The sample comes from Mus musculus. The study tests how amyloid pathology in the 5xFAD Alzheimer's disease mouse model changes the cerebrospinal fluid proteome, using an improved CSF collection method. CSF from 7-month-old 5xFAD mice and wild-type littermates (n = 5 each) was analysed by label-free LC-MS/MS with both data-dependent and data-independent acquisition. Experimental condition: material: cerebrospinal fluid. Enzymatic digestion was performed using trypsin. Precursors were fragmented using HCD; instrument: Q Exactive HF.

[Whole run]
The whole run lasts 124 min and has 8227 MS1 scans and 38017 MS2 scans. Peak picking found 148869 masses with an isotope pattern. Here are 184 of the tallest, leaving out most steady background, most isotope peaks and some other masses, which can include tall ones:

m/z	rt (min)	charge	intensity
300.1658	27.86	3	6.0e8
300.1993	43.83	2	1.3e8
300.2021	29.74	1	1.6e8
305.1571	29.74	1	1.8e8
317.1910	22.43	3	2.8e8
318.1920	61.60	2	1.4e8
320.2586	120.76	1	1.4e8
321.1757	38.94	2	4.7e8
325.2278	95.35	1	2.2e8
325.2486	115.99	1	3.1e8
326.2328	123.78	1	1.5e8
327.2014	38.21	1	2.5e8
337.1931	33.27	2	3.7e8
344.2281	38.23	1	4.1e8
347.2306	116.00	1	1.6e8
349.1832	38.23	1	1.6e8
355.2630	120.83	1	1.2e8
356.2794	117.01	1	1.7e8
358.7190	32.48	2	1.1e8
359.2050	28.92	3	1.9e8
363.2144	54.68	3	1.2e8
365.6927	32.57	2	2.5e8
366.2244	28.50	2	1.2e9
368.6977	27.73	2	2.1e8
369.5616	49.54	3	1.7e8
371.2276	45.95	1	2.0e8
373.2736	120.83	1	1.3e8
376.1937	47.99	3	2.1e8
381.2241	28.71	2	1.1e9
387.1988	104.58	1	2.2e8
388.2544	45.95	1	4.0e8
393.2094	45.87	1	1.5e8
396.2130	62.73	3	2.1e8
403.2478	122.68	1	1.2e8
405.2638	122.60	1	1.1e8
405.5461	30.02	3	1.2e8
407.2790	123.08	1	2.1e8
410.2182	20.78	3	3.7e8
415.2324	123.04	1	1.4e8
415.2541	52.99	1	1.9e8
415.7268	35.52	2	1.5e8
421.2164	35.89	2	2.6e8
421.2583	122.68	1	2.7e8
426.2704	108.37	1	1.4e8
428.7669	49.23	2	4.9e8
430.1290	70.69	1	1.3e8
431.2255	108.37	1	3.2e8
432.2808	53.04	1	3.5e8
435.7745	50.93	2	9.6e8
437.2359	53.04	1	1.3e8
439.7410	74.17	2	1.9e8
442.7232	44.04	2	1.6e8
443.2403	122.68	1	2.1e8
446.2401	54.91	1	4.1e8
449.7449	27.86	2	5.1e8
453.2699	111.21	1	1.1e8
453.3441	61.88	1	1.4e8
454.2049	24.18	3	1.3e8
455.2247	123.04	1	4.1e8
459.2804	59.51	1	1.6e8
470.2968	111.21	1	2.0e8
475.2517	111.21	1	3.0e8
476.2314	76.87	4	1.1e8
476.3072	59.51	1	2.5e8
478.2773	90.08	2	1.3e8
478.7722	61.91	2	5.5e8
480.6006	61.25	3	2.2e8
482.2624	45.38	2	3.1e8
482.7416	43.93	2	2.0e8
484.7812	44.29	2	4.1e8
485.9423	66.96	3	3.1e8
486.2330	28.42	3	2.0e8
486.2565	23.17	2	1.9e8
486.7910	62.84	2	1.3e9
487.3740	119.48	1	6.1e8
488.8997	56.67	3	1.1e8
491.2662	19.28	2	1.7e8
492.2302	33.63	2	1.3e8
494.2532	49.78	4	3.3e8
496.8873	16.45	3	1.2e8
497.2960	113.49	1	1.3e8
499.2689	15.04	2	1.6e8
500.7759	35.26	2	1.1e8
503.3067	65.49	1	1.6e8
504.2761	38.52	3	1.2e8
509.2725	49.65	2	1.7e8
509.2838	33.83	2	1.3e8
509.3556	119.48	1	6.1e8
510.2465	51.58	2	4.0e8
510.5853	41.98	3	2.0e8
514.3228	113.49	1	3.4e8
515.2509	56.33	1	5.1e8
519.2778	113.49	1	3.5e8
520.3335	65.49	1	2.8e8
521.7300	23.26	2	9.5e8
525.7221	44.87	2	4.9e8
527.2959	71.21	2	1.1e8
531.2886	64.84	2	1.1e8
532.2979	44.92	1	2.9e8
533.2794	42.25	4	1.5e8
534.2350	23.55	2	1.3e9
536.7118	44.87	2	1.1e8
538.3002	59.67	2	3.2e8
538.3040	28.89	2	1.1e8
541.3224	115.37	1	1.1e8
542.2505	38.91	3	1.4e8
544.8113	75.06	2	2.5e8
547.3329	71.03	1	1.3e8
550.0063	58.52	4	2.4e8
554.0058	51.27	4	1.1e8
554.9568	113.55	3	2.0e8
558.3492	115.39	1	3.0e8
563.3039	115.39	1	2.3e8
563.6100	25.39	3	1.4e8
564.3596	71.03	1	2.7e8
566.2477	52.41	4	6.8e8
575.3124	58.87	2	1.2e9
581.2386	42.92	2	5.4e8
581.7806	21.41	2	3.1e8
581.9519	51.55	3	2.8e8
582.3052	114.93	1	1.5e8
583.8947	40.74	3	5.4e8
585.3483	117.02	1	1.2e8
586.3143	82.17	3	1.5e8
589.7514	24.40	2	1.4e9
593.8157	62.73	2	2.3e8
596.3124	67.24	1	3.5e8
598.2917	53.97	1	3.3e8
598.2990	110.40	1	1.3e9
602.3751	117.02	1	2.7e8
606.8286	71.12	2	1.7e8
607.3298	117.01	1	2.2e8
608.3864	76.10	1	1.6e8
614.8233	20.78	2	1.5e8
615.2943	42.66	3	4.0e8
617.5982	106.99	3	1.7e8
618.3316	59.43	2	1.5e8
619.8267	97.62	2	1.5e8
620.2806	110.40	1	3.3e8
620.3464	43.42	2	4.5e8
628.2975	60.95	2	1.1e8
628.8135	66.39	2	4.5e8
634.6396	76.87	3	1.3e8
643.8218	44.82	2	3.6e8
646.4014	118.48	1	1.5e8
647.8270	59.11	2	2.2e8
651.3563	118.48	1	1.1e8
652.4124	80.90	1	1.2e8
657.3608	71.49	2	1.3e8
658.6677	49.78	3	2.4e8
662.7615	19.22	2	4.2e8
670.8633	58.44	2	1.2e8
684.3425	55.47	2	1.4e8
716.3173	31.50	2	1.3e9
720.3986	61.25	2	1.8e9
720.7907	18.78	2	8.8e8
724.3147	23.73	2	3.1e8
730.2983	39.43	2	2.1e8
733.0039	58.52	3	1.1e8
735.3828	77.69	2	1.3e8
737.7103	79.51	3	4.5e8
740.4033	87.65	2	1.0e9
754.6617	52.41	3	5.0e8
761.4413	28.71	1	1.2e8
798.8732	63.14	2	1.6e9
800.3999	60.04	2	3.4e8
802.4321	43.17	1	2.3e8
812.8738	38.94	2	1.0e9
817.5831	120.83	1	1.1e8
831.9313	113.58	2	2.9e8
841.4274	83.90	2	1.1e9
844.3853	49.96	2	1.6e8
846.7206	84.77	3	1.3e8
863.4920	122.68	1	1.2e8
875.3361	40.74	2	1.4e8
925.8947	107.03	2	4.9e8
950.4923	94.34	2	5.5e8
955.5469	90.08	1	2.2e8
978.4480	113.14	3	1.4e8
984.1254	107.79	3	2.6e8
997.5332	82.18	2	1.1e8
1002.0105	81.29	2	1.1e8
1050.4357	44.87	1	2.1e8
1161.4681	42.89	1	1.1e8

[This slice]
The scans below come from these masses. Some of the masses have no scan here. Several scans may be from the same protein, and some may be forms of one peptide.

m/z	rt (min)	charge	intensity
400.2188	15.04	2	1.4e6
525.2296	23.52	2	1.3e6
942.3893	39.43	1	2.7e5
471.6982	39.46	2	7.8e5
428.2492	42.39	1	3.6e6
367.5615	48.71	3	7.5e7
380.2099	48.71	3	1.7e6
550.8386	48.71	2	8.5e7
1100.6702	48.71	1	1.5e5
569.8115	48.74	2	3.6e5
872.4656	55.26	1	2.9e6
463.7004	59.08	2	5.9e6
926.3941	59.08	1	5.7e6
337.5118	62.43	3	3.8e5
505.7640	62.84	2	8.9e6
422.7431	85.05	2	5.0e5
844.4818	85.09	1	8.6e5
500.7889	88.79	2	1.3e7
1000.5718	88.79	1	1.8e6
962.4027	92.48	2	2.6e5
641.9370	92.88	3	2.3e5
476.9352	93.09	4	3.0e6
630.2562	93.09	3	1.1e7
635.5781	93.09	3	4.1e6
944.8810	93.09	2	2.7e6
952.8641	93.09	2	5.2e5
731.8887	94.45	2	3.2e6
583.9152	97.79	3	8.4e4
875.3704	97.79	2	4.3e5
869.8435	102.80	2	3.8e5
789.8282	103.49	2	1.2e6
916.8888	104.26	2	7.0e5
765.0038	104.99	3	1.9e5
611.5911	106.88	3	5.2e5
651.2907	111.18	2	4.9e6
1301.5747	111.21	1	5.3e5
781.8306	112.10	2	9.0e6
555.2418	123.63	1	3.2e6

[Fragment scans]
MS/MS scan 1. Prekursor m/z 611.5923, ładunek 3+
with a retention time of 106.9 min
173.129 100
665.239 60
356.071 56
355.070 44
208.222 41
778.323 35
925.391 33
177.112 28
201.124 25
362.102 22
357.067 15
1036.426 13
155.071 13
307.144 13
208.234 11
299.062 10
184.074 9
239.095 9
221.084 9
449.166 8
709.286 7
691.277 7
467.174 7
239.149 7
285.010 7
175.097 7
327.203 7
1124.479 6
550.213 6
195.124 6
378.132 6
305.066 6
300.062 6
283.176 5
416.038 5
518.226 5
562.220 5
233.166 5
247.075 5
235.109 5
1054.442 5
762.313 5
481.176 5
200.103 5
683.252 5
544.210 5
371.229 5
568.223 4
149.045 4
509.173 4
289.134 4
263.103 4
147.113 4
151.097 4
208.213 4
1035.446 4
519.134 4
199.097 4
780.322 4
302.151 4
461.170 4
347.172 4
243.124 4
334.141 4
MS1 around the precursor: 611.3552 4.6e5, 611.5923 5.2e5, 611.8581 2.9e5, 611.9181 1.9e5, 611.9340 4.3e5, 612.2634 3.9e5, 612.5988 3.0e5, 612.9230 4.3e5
Candidate: unassigned

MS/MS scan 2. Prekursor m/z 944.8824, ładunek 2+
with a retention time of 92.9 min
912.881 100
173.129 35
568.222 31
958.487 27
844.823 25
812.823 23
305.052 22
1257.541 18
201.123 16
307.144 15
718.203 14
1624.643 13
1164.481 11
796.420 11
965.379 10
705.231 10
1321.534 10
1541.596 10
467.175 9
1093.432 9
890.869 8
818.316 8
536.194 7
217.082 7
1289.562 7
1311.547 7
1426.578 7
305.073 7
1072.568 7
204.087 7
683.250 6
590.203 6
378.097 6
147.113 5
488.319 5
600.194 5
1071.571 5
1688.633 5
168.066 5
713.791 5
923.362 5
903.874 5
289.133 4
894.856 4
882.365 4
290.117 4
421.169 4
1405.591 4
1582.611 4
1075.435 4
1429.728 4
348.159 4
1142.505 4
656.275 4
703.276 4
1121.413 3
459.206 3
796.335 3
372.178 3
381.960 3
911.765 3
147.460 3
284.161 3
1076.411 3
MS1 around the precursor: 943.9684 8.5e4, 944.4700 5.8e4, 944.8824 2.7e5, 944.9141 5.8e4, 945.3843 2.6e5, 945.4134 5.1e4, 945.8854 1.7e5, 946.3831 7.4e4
Candidate: TVM[Oxidation]DDFAQFLDTC[Carbamidomethyl]C[Carbamidomethyl]K plus a sodium ion in place of a proton (+21.982 Da), site not determined [90%]
From: Albumin (Alb, P07724)
Peak labels: y1 147.113 | a2 173.129 | b2 201.123 | b3-CH4SO 284.161 | y2-H2O 289.133 | y2-NH3 290.117 | y2 307.144 | b3 348.159 | y3 467.175 | b5-CH4SO 536.194 | y4 568.222 | b5 600.194 | y5 683.250 | y11++ 713.791 | y6 796.335 | y13-CH4SO++ 812.823 | y13++ 844.823 | b8-CH4SO 882.365 | prec-CH4SO++ 912.881 | b9-NH3 1076.411 | b9 1093.432 | y9 1142.505 | b11-CH4SO 1257.541 | y10 1289.562 | b11 1321.534 | y11 1426.578 | y12 1541.596 | b13 1582.611 | y13-CH4SO 1624.643 | y13 1688.633

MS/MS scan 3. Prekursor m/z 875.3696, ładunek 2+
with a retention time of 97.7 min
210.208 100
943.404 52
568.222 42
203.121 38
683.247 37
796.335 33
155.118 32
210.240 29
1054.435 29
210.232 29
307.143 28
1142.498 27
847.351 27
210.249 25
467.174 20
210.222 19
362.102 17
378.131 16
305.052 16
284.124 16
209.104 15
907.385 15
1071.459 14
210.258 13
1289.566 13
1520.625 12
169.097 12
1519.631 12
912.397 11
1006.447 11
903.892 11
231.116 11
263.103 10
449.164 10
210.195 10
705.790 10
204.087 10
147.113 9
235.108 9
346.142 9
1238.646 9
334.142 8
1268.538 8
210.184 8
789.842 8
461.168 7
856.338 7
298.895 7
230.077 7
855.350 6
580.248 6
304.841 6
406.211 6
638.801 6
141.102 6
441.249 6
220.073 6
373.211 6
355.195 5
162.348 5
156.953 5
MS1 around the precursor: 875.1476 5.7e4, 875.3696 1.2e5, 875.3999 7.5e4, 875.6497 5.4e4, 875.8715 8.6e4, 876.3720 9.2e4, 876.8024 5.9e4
Compared with scan 2, the neutral mass is about 139.03 Da lighter. The peaks in common include scan 2's y1, y2, y3, y4, y5, y6, y9 and y10. Moved by the same mass: that scan's b5 to 461.168 (b4 here).
Candidate: VMDDFAQFLDTC[Carbamidomethyl]C[Carbamidomethyl]K [99%]
From: Albumin (Alb, P07724)
Peak labels: y1 147.113 | a2 203.121 | b2 231.116 | y2 307.143 | int DFA 334.142 | b3 346.142 | int MDD 362.102 | int DDF 378.131 | y3-H2O 449.164 | b4 461.168 | y3 467.174 | y4 568.222 | y5 683.247 | y6 796.335 | y7 943.404 | y8-NH3 1054.435 | y8 1071.459 | y9 1142.498 | y10 1289.566 | y12 1519.631 | y12 M+1 1520.625

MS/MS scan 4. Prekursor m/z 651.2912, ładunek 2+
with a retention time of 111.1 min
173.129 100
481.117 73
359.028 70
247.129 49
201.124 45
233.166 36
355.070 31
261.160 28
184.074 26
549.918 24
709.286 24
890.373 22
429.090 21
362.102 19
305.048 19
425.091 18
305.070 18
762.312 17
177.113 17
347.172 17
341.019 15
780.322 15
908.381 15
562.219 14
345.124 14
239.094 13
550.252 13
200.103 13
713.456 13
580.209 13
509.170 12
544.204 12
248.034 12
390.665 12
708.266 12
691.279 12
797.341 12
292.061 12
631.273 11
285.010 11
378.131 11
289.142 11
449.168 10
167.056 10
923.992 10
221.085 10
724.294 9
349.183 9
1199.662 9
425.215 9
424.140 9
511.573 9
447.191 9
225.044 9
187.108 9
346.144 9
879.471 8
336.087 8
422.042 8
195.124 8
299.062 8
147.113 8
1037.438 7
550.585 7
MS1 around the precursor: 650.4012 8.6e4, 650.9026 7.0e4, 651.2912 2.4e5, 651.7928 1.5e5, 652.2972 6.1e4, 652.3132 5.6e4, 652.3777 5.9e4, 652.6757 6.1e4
Candidate: TVMDDFAQFLD [99%]
From: Albumin (Alb, P07724)
Peak labels: a2 173.129 | b2 201.124 | y2 247.129 | int VMD 346.144 | int FAQ 347.172 | int MDD 362.102 | int DDF 378.131 | b4 447.191 | int DDFA 449.168 | int MDDF 509.170 | b5-H2O 544.204 | b5 562.219 | b6-H2O 691.279 | b6 709.286 | b7-H2O 762.312 | b7 780.322 | b8-H2O 890.373 | b8 908.381 | b9-H2O 1037.438

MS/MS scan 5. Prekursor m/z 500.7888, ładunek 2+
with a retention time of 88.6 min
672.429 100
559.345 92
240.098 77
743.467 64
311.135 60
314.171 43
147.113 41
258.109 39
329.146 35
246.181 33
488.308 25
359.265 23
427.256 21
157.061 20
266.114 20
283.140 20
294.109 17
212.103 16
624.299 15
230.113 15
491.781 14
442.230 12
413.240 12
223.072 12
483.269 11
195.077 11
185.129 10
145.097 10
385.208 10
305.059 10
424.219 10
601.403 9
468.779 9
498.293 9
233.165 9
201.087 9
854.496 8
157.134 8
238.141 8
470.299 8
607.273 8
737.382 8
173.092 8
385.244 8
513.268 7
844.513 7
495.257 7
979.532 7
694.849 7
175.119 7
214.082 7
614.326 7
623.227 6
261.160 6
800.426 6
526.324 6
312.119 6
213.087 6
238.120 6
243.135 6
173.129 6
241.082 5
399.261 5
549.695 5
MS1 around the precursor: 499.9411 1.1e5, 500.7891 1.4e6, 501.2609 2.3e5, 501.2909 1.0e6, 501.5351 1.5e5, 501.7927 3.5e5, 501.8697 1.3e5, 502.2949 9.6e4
Candidate: [Formyl]-QTALAELVK [90%]
From: Albumin (Alb, P07724)
Peak labels: int TA-CO 145.097 | y1 147.113 | b1 157.061 | int AL-CO 157.134 | int TA 173.092 | int AL 185.129 | int AE 201.087 | a2 230.113 | b2-H2O 240.098 | b2-NH3 241.082 | int EL 243.135 | y2 246.181 | b2 258.109 | b3-H2O 311.135 | b3-NH3 312.119 | int LAE 314.171 | b3 329.146 | y3 359.265 | int ALAE 385.208 | int AELV 413.240 | b4-H2O 424.219 | int LAEL 427.256 | b4 442.230 | y4-H2O 470.299 | y4 488.308 | prec-H2O++ 491.781 | b5-H2O 495.257 | b5 513.268 | y5 559.345 | b6-H2O 624.299 | y6 672.429 | b7-H2O 737.382 | y7 743.467 | y8 844.513

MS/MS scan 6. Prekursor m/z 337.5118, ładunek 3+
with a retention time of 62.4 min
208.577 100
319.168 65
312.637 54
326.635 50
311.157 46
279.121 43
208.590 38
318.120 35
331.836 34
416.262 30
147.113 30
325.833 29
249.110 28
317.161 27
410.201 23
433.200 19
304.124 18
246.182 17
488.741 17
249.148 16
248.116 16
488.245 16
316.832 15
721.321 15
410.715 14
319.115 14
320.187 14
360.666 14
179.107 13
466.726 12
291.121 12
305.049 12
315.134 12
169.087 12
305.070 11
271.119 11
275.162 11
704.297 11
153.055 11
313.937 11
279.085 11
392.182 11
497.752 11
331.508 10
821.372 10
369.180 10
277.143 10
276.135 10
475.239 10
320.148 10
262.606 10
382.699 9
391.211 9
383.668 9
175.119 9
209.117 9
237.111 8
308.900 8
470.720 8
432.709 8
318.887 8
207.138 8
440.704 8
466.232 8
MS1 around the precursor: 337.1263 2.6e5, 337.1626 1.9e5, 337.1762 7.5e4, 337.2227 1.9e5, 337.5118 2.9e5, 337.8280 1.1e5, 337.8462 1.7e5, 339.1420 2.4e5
Candidate: none found

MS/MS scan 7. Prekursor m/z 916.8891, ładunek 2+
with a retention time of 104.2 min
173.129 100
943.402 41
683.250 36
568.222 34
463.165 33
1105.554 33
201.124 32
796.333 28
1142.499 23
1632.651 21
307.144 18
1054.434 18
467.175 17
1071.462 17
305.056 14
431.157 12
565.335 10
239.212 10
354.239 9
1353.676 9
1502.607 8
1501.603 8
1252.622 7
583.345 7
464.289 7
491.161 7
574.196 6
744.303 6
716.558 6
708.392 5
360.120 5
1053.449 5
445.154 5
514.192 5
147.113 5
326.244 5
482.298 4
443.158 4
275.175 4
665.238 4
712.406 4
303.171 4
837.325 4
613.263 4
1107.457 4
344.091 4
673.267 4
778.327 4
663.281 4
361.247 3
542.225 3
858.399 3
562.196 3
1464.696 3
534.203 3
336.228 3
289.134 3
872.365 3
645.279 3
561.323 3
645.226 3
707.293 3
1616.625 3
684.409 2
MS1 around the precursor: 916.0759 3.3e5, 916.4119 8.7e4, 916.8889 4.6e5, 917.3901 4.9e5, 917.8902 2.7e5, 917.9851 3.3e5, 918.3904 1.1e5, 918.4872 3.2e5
Candidate: TVMD[Dehydrated]DFAQFLDTC[Carbamidomethyl]C[Carbamidomethyl]K [45%] / TVMDD[Dehydrated]FAQFLDTC[Carbamidomethyl]C[Carbamidomethyl]K [45%]
From: Albumin (Alb, P07724)
Peak labels for the leading candidate: y1 147.113 | a2 173.129 | b2 201.124 | y2-H2O 289.134 | y2 307.144 | int MD[Dehydrated]D 344.091 | int D[Dehydrated]DF 360.120 | int D[Dehydrated]DFA 431.157 | int VMD[Dehydrated]D 443.158 | y3 467.175 | int MD[Dehydrated]DF 491.161 | y4 568.222 | y5-H2O 665.238 | b6-H2O 673.267 | y5 683.250 | b7-H2O 744.303 | y6-H2O 778.327 | y6 796.333 | b8-H2O 872.365 | y7 943.402 | y8-H2O 1053.449 | y8-NH3 1054.434 | y8 1071.462 | y9 1142.499 | y12 1501.603 | y12 M+1 1502.607 | y13 1632.651

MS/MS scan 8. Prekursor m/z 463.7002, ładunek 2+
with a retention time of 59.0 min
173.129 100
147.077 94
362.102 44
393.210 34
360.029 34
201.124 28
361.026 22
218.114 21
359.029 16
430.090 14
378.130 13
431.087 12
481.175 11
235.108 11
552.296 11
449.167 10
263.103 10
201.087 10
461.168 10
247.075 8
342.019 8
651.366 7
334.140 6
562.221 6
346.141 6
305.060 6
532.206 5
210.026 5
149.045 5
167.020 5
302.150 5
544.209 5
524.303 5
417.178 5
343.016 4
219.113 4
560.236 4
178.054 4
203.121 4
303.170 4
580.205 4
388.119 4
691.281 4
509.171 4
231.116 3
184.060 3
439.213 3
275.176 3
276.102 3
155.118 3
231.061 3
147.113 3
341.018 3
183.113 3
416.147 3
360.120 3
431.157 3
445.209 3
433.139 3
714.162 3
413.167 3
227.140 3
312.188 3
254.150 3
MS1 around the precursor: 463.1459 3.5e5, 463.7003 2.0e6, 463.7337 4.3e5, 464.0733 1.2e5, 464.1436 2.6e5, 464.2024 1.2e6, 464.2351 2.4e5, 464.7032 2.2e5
Candidate: TVMDDFAQ [95%]
From: Albumin (Alb, P07724)
Peak labels: y1 147.077 | a2 173.129 | b2-H2O 183.113 | y2-NH3 201.087 | b2 201.124 | y2 218.114 | int DFA 334.140 | int VMD 346.141 | int MDD 362.102 | int DDF 378.130 | int DDFA 449.167 | int VMDD 461.168 | int MDDF 509.171 | b5-H2O 544.209 | b5 562.221 | b6-H2O 691.281

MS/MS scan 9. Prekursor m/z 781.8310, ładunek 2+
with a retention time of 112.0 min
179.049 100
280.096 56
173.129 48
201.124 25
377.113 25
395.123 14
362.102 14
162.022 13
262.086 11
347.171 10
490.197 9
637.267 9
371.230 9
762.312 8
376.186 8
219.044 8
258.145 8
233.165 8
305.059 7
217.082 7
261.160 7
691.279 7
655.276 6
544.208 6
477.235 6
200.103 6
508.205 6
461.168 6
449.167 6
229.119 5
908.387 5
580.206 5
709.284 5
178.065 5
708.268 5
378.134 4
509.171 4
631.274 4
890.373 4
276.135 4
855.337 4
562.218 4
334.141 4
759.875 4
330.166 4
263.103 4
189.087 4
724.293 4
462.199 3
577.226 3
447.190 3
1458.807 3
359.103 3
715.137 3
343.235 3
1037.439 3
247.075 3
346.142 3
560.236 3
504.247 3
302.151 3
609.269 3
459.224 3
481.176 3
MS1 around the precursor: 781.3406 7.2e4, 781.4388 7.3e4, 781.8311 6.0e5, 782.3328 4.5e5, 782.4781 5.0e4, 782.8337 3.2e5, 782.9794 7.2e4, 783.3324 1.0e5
Against scan 4, the neutral mass is about 261.08 Da heavier. The peaks in common include that scan's b2, b4, b5, b6 and b8. Shifted by that mass: that scan's y2 to 508.205 (y4 here).
Candidate: TVMDDFAQFLDTC[Carbamidomethyl] [99%]
From: Albumin (Alb, P07724)
Peak labels: a2 173.129 | y1 179.049 | int DT-CO 189.087 | int AQ 200.103 | b2 201.124 | int DT 217.082 | int LD 229.119 | int FL-CO 233.165 | int MD 247.075 | int FL 261.160 | y2-H2O 262.086 | int DF 263.103 | int QF 276.135 | y2 280.096 | int LDT 330.166 | int DFA 334.141 | int VMD 346.142 | int FAQ 347.171 | int MDD 362.102 | int FLD 376.186 | y3-H2O 377.113 | y3 395.123 | b4 447.190 | int DDFA 449.167 | int VMDD 461.168 | int DFAQ 462.199 | int FLDT 477.235 | y4-H2O 490.197 | int QFLD 504.247 | y4 508.205 | int MDDF 509.171 | b5-H2O 544.208 | b5 562.218 | y5-H2O 637.267 | y5 655.276 | b6-H2O 691.279 | b6 709.284 | b7-H2O 762.312 | b8-H2O 890.373 | b8 908.387 | b9-H2O 1037.439

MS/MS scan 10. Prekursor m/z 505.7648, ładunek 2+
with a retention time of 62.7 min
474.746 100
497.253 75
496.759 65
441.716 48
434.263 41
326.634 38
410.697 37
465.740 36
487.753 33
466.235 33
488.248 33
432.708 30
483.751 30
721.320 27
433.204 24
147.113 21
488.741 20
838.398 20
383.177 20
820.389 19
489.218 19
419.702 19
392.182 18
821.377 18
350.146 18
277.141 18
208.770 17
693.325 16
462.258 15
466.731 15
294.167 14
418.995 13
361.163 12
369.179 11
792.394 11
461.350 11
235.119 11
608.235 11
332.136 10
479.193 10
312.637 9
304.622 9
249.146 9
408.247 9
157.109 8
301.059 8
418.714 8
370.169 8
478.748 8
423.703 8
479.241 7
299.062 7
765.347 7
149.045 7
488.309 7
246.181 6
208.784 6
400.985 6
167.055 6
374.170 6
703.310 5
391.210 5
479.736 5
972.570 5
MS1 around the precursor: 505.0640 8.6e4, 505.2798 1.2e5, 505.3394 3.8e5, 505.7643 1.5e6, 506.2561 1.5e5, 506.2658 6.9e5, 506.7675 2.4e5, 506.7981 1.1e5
Candidate: no confident match

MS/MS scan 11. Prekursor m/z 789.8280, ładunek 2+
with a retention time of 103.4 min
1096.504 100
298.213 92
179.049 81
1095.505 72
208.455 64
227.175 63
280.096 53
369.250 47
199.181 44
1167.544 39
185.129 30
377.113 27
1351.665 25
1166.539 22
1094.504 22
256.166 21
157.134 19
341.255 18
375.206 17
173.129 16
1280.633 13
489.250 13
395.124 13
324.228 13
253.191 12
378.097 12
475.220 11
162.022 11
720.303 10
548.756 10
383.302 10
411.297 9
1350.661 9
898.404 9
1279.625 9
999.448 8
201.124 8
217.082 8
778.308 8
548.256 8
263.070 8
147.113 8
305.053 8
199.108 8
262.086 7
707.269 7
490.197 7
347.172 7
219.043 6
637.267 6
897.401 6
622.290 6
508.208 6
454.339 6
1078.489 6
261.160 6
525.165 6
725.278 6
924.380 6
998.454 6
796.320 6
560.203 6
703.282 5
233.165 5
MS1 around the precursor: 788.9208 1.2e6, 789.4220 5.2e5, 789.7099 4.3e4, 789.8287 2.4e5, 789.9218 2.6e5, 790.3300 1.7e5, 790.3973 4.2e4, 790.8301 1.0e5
Compared with scan 9, this peptide measures about 15.99 Da heavier. Recurring here: that scan's b2, y1, y2, y3 and y4. Moved by the same mass: scan 9's b6 to 725.278, b8 to 924.380.
Candidate: TVM[Oxidation]DDFAQFLDTC[Carbamidomethyl] [99%]
From: Albumin (Alb, P07724)
Peak labels: a2 173.129 | y1 179.049 | b2 201.124 | y2-H2O 262.086 | y2 280.096 | int FAQ 347.172 | y3-H2O 377.113 | int M[Oxidation]DD 378.097 | y3 395.124 | y4-H2O 490.197 | y4 508.208 | int M[Oxidation]DDF 525.165 | b5-H2O 560.203 | y5-H2O 637.267 | b6-H2O 707.269 | b6 725.278 | b7-H2O 778.308 | b7 796.320 | b8 924.380

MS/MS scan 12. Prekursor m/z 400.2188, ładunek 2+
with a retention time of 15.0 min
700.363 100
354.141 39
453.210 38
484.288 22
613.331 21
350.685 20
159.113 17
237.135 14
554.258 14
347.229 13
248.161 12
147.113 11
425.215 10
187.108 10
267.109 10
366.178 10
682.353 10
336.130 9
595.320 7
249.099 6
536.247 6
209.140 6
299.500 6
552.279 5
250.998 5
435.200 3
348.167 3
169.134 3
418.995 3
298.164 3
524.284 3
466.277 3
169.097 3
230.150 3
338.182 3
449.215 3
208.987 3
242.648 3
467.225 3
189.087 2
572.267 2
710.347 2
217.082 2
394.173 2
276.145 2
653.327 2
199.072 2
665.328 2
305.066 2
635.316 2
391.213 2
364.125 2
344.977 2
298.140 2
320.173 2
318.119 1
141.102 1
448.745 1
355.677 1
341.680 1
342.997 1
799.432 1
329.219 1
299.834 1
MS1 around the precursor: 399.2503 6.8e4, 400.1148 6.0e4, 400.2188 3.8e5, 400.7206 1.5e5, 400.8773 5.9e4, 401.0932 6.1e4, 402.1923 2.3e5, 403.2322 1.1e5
Candidate: VSEHVTK [99%]
From: Albumin (Alb, P07724)
Peak labels: y1 147.113 | a2 159.113 | b2-H2O 169.097 | b2 187.108 | int SE-CO 189.087 | int SE-H2O 199.072 | int HV-CO 209.140 | int SE 217.082 | y2-H2O 230.150 | int HV 237.135 | y4++ 242.648 | y2 248.161 | int EH-H2O 249.099 | int EH 267.109 | b3-H2O 298.140 | y5-H2O++ 298.164 | int HVT-H2O 320.173 | y3-H2O 329.219 | int SEH-H2O 336.130 | int HVT 338.182 | y6-H2O++ 341.680 | y3 347.229 | int EHV-H2O 348.167 | y6++ 350.685 | int SEH 354.141 | int EHV 366.178 | prec-H2O++ 391.213 | a4 425.215 | b4-H2O 435.200 | b4 453.210 | y4-H2O 466.277 | int EHVT 467.225 | y4 484.288 | a5 524.284 | b5 552.279 | y5-H2O 595.320 | y5 613.331 | b6-H2O 635.316 | b6 653.327 | y6-H2O 682.353 | y6 700.363 | prec 799.432

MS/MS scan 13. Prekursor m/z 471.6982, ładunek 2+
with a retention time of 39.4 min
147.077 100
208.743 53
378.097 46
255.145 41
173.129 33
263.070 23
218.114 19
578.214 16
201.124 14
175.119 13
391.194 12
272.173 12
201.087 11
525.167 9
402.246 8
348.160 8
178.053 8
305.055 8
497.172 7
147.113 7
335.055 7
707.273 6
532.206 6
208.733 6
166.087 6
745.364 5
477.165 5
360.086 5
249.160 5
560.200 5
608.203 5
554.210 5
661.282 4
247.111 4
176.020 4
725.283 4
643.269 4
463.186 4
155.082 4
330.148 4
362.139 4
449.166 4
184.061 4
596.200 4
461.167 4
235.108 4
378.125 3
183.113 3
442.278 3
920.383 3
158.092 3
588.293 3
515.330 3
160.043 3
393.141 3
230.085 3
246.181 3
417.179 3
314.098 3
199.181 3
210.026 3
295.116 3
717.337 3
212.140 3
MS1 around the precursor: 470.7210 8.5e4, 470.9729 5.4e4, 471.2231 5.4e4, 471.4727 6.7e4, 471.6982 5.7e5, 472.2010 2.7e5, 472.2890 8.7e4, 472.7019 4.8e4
Compared with scan 8, the neutral mass is about 16.00 Da heavier. Shared peaks include scan 8's b2, y1 and y2. Shifted by that mass: that scan's b5 to 578.214.
Candidate: TVM[Oxidation]DDFAQ [99%]
From: Albumin (Alb, P07724)
Peak labels: y1 147.077 | a2 173.129 | b2-H2O 183.113 | y2-NH3 201.087 | b2 201.124 | y2 218.114 | b3-H2O 330.148 | b3 348.160 | int VM[Oxidation]D 362.139 | int M[Oxidation]DD 378.097 | int DDFA 449.166 | b4 463.186 | int VM[Oxidation]DD 477.165 | int M[Oxidation]DDF 525.167 | b5-H2O 560.200 | b5 578.214 | b6-CH4SO 661.282 | b6-H2O 707.273 | b6 725.283

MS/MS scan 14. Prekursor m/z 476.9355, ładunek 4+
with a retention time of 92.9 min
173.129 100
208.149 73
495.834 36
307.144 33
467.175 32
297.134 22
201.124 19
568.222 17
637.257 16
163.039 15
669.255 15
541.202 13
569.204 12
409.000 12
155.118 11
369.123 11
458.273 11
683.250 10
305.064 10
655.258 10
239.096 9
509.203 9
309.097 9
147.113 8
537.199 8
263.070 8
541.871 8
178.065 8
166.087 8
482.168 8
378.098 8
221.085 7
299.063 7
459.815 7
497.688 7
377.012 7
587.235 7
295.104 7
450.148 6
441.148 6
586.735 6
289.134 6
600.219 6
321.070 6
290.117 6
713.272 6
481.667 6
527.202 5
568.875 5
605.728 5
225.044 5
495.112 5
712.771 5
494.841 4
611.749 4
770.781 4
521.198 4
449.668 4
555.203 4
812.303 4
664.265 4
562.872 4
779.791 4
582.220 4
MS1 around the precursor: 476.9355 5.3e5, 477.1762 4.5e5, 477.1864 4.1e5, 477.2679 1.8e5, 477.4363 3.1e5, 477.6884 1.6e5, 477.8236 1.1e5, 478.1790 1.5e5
Compared with scan 2, this peptide measures about 15.96 Da heavier. The peaks in common include scan 2's b2, y1, y2, y3 and y4.
Candidate: TVM[Oxidation]DDFAQFLDTC[Carbamidomethyl]C[Carbamidomethyl]K with a calcium ion in place of two protons (+37.947 Da) (unlocalised) [90%]
From: Albumin (Alb, P07724)
Peak labels: y1 147.113 | a2 173.129 | b2 201.124 | y2-H2O 289.134 | y2-NH3 290.117 | y2 307.144 | int M[Oxidation]DD 378.098 | y3-NH3 450.148 | y3 467.175 | y7-H2O++ 482.168 | y8++ 555.203 | y4 568.222 | y10-H2O++ 655.258 | y10++ 664.265 | y11-H2O++ 712.771 | y11-H2O++ M+1 713.272 | y12-NH3++ 770.781

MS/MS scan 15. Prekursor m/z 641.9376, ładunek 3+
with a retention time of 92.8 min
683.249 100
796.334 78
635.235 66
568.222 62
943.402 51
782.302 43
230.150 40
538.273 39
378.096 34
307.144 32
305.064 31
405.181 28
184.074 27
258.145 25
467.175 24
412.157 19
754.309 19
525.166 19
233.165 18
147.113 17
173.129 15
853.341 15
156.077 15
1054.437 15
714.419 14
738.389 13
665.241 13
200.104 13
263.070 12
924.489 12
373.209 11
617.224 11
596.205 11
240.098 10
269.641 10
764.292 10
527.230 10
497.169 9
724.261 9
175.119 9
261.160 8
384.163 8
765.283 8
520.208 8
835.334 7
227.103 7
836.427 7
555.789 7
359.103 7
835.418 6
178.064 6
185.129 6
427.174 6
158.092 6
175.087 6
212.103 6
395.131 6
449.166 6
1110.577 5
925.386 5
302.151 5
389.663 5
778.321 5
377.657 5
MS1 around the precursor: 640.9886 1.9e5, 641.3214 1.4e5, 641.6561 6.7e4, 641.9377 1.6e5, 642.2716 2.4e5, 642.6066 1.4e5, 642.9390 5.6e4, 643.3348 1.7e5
Relative to scan 14, the neutral mass is about 19.08 Da heavier. Shared peaks include scan 14's y1, y2, y3 and y4.
Candidate: [Carbamidomethyl]-TVM[Oxidation]DDFAQFLDTC[Carbamidomethyl]C[Carbamidomethyl]K [75%] / something else [25%]
From: Albumin (Alb, P07724), if the peptide is right
Peak labels: y1 147.113 | int AQ 200.104 | a2 230.150 | int FL-CO 233.165 | b2 258.145 | int FL 261.160 | int M[Oxidation]D 263.070 | y2 307.144 | int M[Oxidation]DD 378.096 | y6-H2O++ 389.663 | b3 405.181 | y3-H2O 449.166 | y3 467.175 | b4 520.208 | int M[Oxidation]DDF 525.166 | y8-H2O++ 527.230 | y4 568.222 | b5-H2O 617.224 | b5 635.235 | y5-H2O 665.241 | y5 683.249 | a6 754.309 | b6-H2O 764.292 | y6-H2O 778.321 | b6 782.302 | y6 796.334 | b7-H2O 835.334 | b7 853.341 | y7-H2O 925.386 | y7 943.402 | y8-NH3 1054.437

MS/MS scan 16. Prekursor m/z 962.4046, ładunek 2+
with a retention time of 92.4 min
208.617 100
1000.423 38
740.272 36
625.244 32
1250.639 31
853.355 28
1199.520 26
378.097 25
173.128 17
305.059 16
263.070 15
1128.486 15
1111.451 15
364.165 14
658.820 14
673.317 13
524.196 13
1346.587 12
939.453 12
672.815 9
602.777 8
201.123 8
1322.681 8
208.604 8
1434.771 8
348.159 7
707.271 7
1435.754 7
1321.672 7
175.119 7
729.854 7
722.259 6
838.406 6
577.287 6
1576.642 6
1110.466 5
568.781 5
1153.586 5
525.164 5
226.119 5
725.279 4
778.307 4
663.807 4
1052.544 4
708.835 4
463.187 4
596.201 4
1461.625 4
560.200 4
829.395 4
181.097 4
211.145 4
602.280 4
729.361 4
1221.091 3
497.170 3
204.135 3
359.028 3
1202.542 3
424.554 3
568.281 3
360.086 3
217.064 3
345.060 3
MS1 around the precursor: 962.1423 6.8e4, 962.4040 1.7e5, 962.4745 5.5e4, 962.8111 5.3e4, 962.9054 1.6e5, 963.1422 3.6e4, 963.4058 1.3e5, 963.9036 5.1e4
Candidate: unidentified

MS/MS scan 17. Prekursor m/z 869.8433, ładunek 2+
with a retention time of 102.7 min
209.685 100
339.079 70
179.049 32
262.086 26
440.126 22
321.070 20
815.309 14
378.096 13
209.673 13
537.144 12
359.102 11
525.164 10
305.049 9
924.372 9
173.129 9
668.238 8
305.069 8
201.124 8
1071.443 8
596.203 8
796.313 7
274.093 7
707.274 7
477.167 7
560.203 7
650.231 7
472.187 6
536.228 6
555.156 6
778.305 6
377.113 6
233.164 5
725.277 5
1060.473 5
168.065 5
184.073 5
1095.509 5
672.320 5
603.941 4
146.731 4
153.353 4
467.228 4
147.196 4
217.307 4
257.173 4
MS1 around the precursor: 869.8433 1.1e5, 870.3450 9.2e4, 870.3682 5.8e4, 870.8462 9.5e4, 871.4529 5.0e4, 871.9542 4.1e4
Compared with scan 11, this peptide measures about 160.03 Da heavier. Shared peaks include scan 11's b2, b6, b7, b8 and y1. Moved by the same mass: scan 11's y2 to 440.126 (y3 here), y3 to 555.156 (y4 here), y4 to 668.238 (y5 here).
Candidate: TVM[Oxidation]DDFAQFLDTC[Carbamidomethyl]C[Carbamidomethyl] [99%]
From: Albumin (Alb, P07724)
Peak labels: a2 173.129 | y1 179.049 | b2 201.124 | int TC[Carbamidomethyl] 262.086 | y2-H2O 321.070 | y2 339.079 | int DTC[Carbamidomethyl]-H2O 359.102 | int DTC[Carbamidomethyl] 377.113 | int M[Oxidation]DD 378.096 | y3 440.126 | int VM[Oxidation]DD 477.167 | int M[Oxidation]DDF 525.164 | y4-H2O 537.144 | y4 555.156 | b5-H2O 560.203 | y5-H2O 650.231 | y5 668.238 | b6-H2O 707.274 | b6 725.277 | b7-H2O 778.305 | b7 796.313 | y6 815.309 | b8 924.372 | b9 1071.443

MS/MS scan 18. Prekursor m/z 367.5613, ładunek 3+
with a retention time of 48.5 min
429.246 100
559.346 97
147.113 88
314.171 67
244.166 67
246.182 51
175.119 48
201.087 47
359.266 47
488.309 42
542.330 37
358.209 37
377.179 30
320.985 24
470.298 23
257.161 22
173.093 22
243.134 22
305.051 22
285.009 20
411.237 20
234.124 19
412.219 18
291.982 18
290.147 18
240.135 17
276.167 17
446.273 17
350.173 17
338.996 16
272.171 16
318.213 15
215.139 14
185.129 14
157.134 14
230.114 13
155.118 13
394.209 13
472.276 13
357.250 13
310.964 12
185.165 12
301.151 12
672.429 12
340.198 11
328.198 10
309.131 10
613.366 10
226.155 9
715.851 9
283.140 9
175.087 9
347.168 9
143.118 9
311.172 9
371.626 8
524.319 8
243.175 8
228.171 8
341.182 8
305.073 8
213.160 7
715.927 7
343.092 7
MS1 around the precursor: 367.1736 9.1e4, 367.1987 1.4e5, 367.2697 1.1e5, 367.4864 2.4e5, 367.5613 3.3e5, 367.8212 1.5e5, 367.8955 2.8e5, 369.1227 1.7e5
Relative to scan 5, the neutral mass is about 100.10 Da heavier. Recurring here: that scan's y1, y2, y3, y4, y5 and y6. Shifted by that mass: scan 5's b1 to 257.161 (b2 here), b2 to 358.209 (b3 here), b3 to 429.246 (b4 here), b4 to 542.330 (b5 here), b5 to 613.366 (b6 here).
Candidate: KQTALAELVK [99%]
From: Albumin (Alb, P07724)
Peak labels: y1 147.113 | int AL-CO 157.134 | int TA 173.093 | int AL 185.129 | int LV-CO 185.165 | int AE 201.087 | int LV 213.160 | int EL-CO 215.139 | y2-H2O 228.171 | int QT 230.114 | b2-NH3 240.135 | int EL 243.134 | y2 246.182 | b2 257.161 | int QTA-H2O 283.140 | int QTA 301.151 | int LAE 314.171 | b3-H2O 340.198 | b3-NH3 341.182 | b3 358.209 | y3 359.266 | b4-H2O 411.237 | b4-NH3 412.219 | b4 429.246 | y4-H2O 470.298 | y4 488.309 | b5-H2O 524.319 | b5 542.330 | y5 559.346 | b6 613.366 | y6 672.429

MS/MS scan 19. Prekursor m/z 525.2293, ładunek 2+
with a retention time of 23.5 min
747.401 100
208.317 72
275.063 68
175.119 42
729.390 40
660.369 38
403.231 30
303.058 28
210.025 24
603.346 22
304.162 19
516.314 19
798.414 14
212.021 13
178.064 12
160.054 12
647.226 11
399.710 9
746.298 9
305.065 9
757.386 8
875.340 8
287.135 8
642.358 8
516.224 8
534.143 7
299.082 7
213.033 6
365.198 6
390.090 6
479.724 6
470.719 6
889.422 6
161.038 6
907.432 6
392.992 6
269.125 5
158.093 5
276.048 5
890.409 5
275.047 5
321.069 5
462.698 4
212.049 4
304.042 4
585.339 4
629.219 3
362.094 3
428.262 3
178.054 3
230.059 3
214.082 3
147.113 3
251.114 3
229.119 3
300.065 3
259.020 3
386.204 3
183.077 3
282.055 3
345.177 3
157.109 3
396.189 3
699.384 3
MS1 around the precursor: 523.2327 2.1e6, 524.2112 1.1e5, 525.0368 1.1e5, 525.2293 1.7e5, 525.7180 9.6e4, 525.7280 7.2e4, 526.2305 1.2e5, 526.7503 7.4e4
Candidate: C[Carbamidomethyl]C[Carbamidomethyl]S[Dehydrated]GSLVER [90%]
From: Albumin (Alb, P07724)
Peak labels: y1-H2O 157.109 | y1-NH3 158.093 | y1 175.119 | int C[Carbamidomethyl]S[Dehydrated]-H2O 212.049 | int S[Dehydrated]GS 214.082 | int VE 229.119 | int C[Carbamidomethyl]S[Dehydrated] 230.059 | y2-NH3 287.135 | b2-H2O 303.058 | y2 304.162 | b2 321.069 | a3 362.094 | y7++ 365.198 | y3-NH3 386.204 | b3 390.090 | y3 403.231 | prec-H2O++ 516.224 | y4 516.314 | b5 534.143 | y5-H2O 585.339 | y5 603.346 | b6-H2O 629.219 | y6-H2O 642.358 | b6 647.226 | y6 660.369 | y7 729.390 | b7 746.298 | b8 875.340 | y8 889.422

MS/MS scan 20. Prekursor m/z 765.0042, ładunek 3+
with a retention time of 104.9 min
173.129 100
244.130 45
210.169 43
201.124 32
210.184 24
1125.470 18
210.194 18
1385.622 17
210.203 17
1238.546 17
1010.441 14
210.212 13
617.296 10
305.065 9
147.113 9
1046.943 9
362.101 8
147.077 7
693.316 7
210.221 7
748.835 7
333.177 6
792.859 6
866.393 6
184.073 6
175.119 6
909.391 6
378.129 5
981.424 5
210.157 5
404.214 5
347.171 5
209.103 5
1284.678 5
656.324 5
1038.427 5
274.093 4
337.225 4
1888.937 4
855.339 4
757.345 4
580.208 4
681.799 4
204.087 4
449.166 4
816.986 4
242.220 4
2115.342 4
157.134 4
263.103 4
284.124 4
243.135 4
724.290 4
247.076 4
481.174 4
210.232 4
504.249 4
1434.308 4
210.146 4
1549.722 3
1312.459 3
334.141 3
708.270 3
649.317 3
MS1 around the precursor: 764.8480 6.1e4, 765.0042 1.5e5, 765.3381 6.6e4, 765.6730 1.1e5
Compared with scan 9, the neutral mass is about 730.34 Da heavier. Shared peaks include scan 9's b2. Shifted by that mass: that scan's y1 to 909.391 (y7 here), y2 to 1010.441 (y8 here), y3 to 1125.470 (y9 here), y4 to 1238.546 (y10 here), y5 to 1385.622 (y11 here).
Candidate: TVMDDFAQFLDTC[Carbamidomethyl]C[Carbamidomethyl]K[Carbamidomethyl]AADK [90%]
From: Albumin (Alb, P07724)
Peak labels: y1 147.113 | a2 173.129 | b2 201.124 | y2-H2O 244.130 | int MD 247.076 | int DF 263.103 | y3 333.177 | int DFA 334.141 | int FAQ 347.171 | int MDD 362.101 | int DDF 378.129 | y4 404.214 | int DDFA 449.166 | int QFLD 504.249 | y11++ 693.316 | y12-NH3++ 748.835 | y12++ 757.345 | y13++ 792.859 | y14++ 866.393 | y7 909.391 | y16++ 981.424 | y8 1010.441 | b9-NH3 1038.427 | y17++ 1046.943 | y9 1125.470 | y10 1238.546 | y11 1385.622

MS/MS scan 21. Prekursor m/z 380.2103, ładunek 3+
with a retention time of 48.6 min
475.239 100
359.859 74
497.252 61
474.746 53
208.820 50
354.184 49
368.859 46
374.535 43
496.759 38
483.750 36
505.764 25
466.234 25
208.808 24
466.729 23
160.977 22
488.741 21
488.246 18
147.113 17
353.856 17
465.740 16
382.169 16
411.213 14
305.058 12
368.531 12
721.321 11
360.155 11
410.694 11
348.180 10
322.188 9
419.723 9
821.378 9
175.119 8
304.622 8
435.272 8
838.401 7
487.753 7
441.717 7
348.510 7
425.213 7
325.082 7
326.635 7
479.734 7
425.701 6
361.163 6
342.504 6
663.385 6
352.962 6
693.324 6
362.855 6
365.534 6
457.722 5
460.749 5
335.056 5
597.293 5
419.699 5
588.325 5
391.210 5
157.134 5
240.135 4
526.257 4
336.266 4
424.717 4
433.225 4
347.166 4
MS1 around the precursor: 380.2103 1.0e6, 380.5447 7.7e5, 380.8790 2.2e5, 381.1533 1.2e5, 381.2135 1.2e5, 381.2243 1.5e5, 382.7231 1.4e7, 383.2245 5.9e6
Relative to scan 18, this peptide measures about 37.95 Da heavier. Shared peaks include scan 18's y1. Shifted by that mass: that scan's y4 to 526.257, y5 to 597.293.
Candidate: KQTALAELVK plus a calcium ion in place of two protons (+37.947 Da), site not determined [90%]
From: Albumin (Alb, P07724)
Peak labels: y1 147.113 | b2-NH3 240.135 | prec-NH3+++ 374.535 | b7-NH3++ 382.169 | y7++ 391.210 | y8-NH3++ 433.225 | b9-H2O++ 487.753 | b9-NH3++ 488.246 | b9++ 496.759 | y9-NH3++ 497.252 | y9++ 505.764 | y4 526.257 | y5 597.293

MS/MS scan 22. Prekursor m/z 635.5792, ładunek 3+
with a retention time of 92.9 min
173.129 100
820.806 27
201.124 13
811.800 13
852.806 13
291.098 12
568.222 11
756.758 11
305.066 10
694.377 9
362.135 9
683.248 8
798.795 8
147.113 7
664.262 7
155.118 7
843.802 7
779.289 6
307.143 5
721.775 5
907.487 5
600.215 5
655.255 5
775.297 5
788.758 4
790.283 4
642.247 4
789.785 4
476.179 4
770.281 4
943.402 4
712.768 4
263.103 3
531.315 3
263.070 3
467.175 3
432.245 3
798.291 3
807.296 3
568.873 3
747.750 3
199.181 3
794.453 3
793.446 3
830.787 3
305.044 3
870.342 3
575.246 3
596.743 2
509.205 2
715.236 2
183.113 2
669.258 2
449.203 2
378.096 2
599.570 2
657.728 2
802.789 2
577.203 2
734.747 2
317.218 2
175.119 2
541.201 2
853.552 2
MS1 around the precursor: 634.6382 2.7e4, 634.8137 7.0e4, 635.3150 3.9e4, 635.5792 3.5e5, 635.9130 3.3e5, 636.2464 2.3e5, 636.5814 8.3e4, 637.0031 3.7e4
Same neutral mass as scan 14, at another charge and at about the same time. A modification may sit on another residue here, which would move the fragments between the two sites. The peaks in common include scan 14's b2, y1, y2, y3 and y4.
Candidate: TVM[Oxidation]DDFAQFLDTC[Carbamidomethyl]C[Carbamidomethyl]K plus a calcium ion in place of two protons (+37.947 Da), site not determined [90%]
From: Albumin (Alb, P07724)
Peak labels: y1 147.113 | a2 173.129 | b2-H2O 183.113 | b2 201.124 | int M[Oxidation]D 263.070 | y2 307.143 | y3 467.175 | y4 568.222 | y13+++ 568.873 | y5 683.248 | y11-H2O++ 712.768 | y11++ 721.775 | y12-H2O++ 770.281 | y12++ 779.289 | y13-CH4SO++ 820.806 | y13-H2O++ 843.802 | y13++ 852.806 | y7 943.402

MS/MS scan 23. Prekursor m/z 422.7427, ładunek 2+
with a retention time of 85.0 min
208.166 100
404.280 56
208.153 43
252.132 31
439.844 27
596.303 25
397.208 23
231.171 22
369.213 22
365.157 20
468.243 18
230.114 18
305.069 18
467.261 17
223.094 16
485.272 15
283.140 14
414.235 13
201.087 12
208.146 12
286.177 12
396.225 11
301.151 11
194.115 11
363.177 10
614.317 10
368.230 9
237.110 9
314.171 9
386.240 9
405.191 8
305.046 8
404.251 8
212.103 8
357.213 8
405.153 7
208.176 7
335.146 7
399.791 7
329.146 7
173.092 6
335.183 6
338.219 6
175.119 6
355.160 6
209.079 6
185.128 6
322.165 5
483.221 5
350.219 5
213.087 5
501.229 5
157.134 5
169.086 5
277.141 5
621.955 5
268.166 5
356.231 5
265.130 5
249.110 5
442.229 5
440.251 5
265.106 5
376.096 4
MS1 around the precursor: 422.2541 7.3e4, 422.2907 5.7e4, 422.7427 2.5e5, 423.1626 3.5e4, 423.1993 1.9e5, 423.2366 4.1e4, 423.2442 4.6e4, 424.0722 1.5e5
Candidate: QTALAELV [98%]
From: Albumin (Alb, P07724)
Peak labels: b2-H2O 212.103 | b2-NH3 213.087 | b2 230.114 | y2 231.171 | int TAL-H2O 268.166 | b3-H2O 283.140 | int TAL 286.177 | b3 301.151 | int LAE 314.171 | int TALA 357.213 | a4 386.240 | b4-H2O 396.225 | b4-NH3 397.208 | b4 414.235 | b5-H2O 467.261 | b5-NH3 468.243 | b5 485.272 | b6-H2O 596.303 | b6 614.317

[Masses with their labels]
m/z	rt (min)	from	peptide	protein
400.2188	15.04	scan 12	VSEHVTK	Alb
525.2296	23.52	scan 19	C[Carbamidomethyl]C[Carbamidomethyl]S[Dehydrated]GSLVER	Alb
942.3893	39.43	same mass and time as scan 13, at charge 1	TVM[Oxidation]DDFAQ	Alb
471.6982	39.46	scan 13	TVM[Oxidation]DDFAQ	Alb
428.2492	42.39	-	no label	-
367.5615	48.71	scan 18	KQTALAELVK	Alb
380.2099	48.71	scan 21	KQTALAELVK plus a calcium ion in place of two protons (+37.947 Da), site not determined	Alb
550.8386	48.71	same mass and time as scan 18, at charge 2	KQTALAELVK	Alb
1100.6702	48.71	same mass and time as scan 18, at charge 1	KQTALAELVK	Alb
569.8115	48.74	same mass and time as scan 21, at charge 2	KQTALAELVK and a calcium ion in place of two protons (+37.947 Da), position not fixed by the fragments	Alb
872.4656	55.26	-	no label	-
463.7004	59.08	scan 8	TVMDDFAQ	Alb
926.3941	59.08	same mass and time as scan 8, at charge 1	TVMDDFAQ	Alb
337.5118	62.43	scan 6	no label	-
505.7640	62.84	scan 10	no label	-
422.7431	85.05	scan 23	QTALAELV	Alb
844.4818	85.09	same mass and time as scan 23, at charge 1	QTALAELV	Alb
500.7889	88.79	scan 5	[Formyl]-QTALAELVK	Alb
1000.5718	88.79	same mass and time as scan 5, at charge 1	[Formyl]-QTALAELVK	Alb
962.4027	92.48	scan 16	no label	-
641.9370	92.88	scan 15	[Carbamidomethyl]-TVM[Oxidation]DDFAQFLDTC[Carbamidomethyl]C[Carbamidomethyl]K (uncertain)	Alb, if the peptide is right
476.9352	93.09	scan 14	TVM[Oxidation]DDFAQFLDTC[Carbamidomethyl]C[Carbamidomethyl]K with a calcium ion in place of two protons (+37.947 Da); the site is not settled	Alb
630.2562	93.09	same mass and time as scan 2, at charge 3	TVM[Oxidation]DDFAQFLDTC[Carbamidomethyl]C[Carbamidomethyl]K plus a sodium ion in place of a proton (+21.982 Da), site not determined	Alb
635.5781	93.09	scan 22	TVM[Oxidation]DDFAQFLDTC[Carbamidomethyl]C[Carbamidomethyl]K with a calcium ion in place of two protons (+37.947 Da); the site is not settled	Alb
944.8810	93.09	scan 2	TVM[Oxidation]DDFAQFLDTC[Carbamidomethyl]C[Carbamidomethyl]K + a sodium ion in place of a proton (+21.982 Da) (site open)	Alb
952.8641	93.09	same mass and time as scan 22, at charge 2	TVM[Oxidation]DDFAQFLDTC[Carbamidomethyl]C[Carbamidomethyl]K with a calcium ion in place of two protons (+37.947 Da) (unlocalised)	Alb
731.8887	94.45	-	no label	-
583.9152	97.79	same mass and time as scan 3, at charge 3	VMDDFAQFLDTC[Carbamidomethyl]C[Carbamidomethyl]K	Alb
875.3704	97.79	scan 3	VMDDFAQFLDTC[Carbamidomethyl]C[Carbamidomethyl]K	Alb
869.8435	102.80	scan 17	TVM[Oxidation]DDFAQFLDTC[Carbamidomethyl]C[Carbamidomethyl]	Alb
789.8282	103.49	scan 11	TVM[Oxidation]DDFAQFLDTC[Carbamidomethyl]	Alb
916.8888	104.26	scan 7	TVMD[Dehydrated]DFAQFLDTC[Carbamidomethyl]C[Carbamidomethyl]K (site uncertain)	Alb
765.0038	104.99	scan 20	TVMDDFAQFLDTC[Carbamidomethyl]C[Carbamidomethyl]K[Carbamidomethyl]AADK	Alb
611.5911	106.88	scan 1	no label	-
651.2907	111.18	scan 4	TVMDDFAQFLD	Alb
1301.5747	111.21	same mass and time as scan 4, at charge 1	TVMDDFAQFLD	Alb
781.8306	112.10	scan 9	TVMDDFAQFLDTC[Carbamidomethyl]	Alb
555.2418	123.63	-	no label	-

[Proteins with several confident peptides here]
- Scans 2, 3, 4, 5, 7, 8, 9, 11, 12, 13, 14, 17, 18, 19, 20, 21, 22 and 23: 12 peptides of Albumin (Alb, P07724). These scans cover residues 493-508, 549-558 and 570-588 of its 608 residues. Scan 15 may belong here too.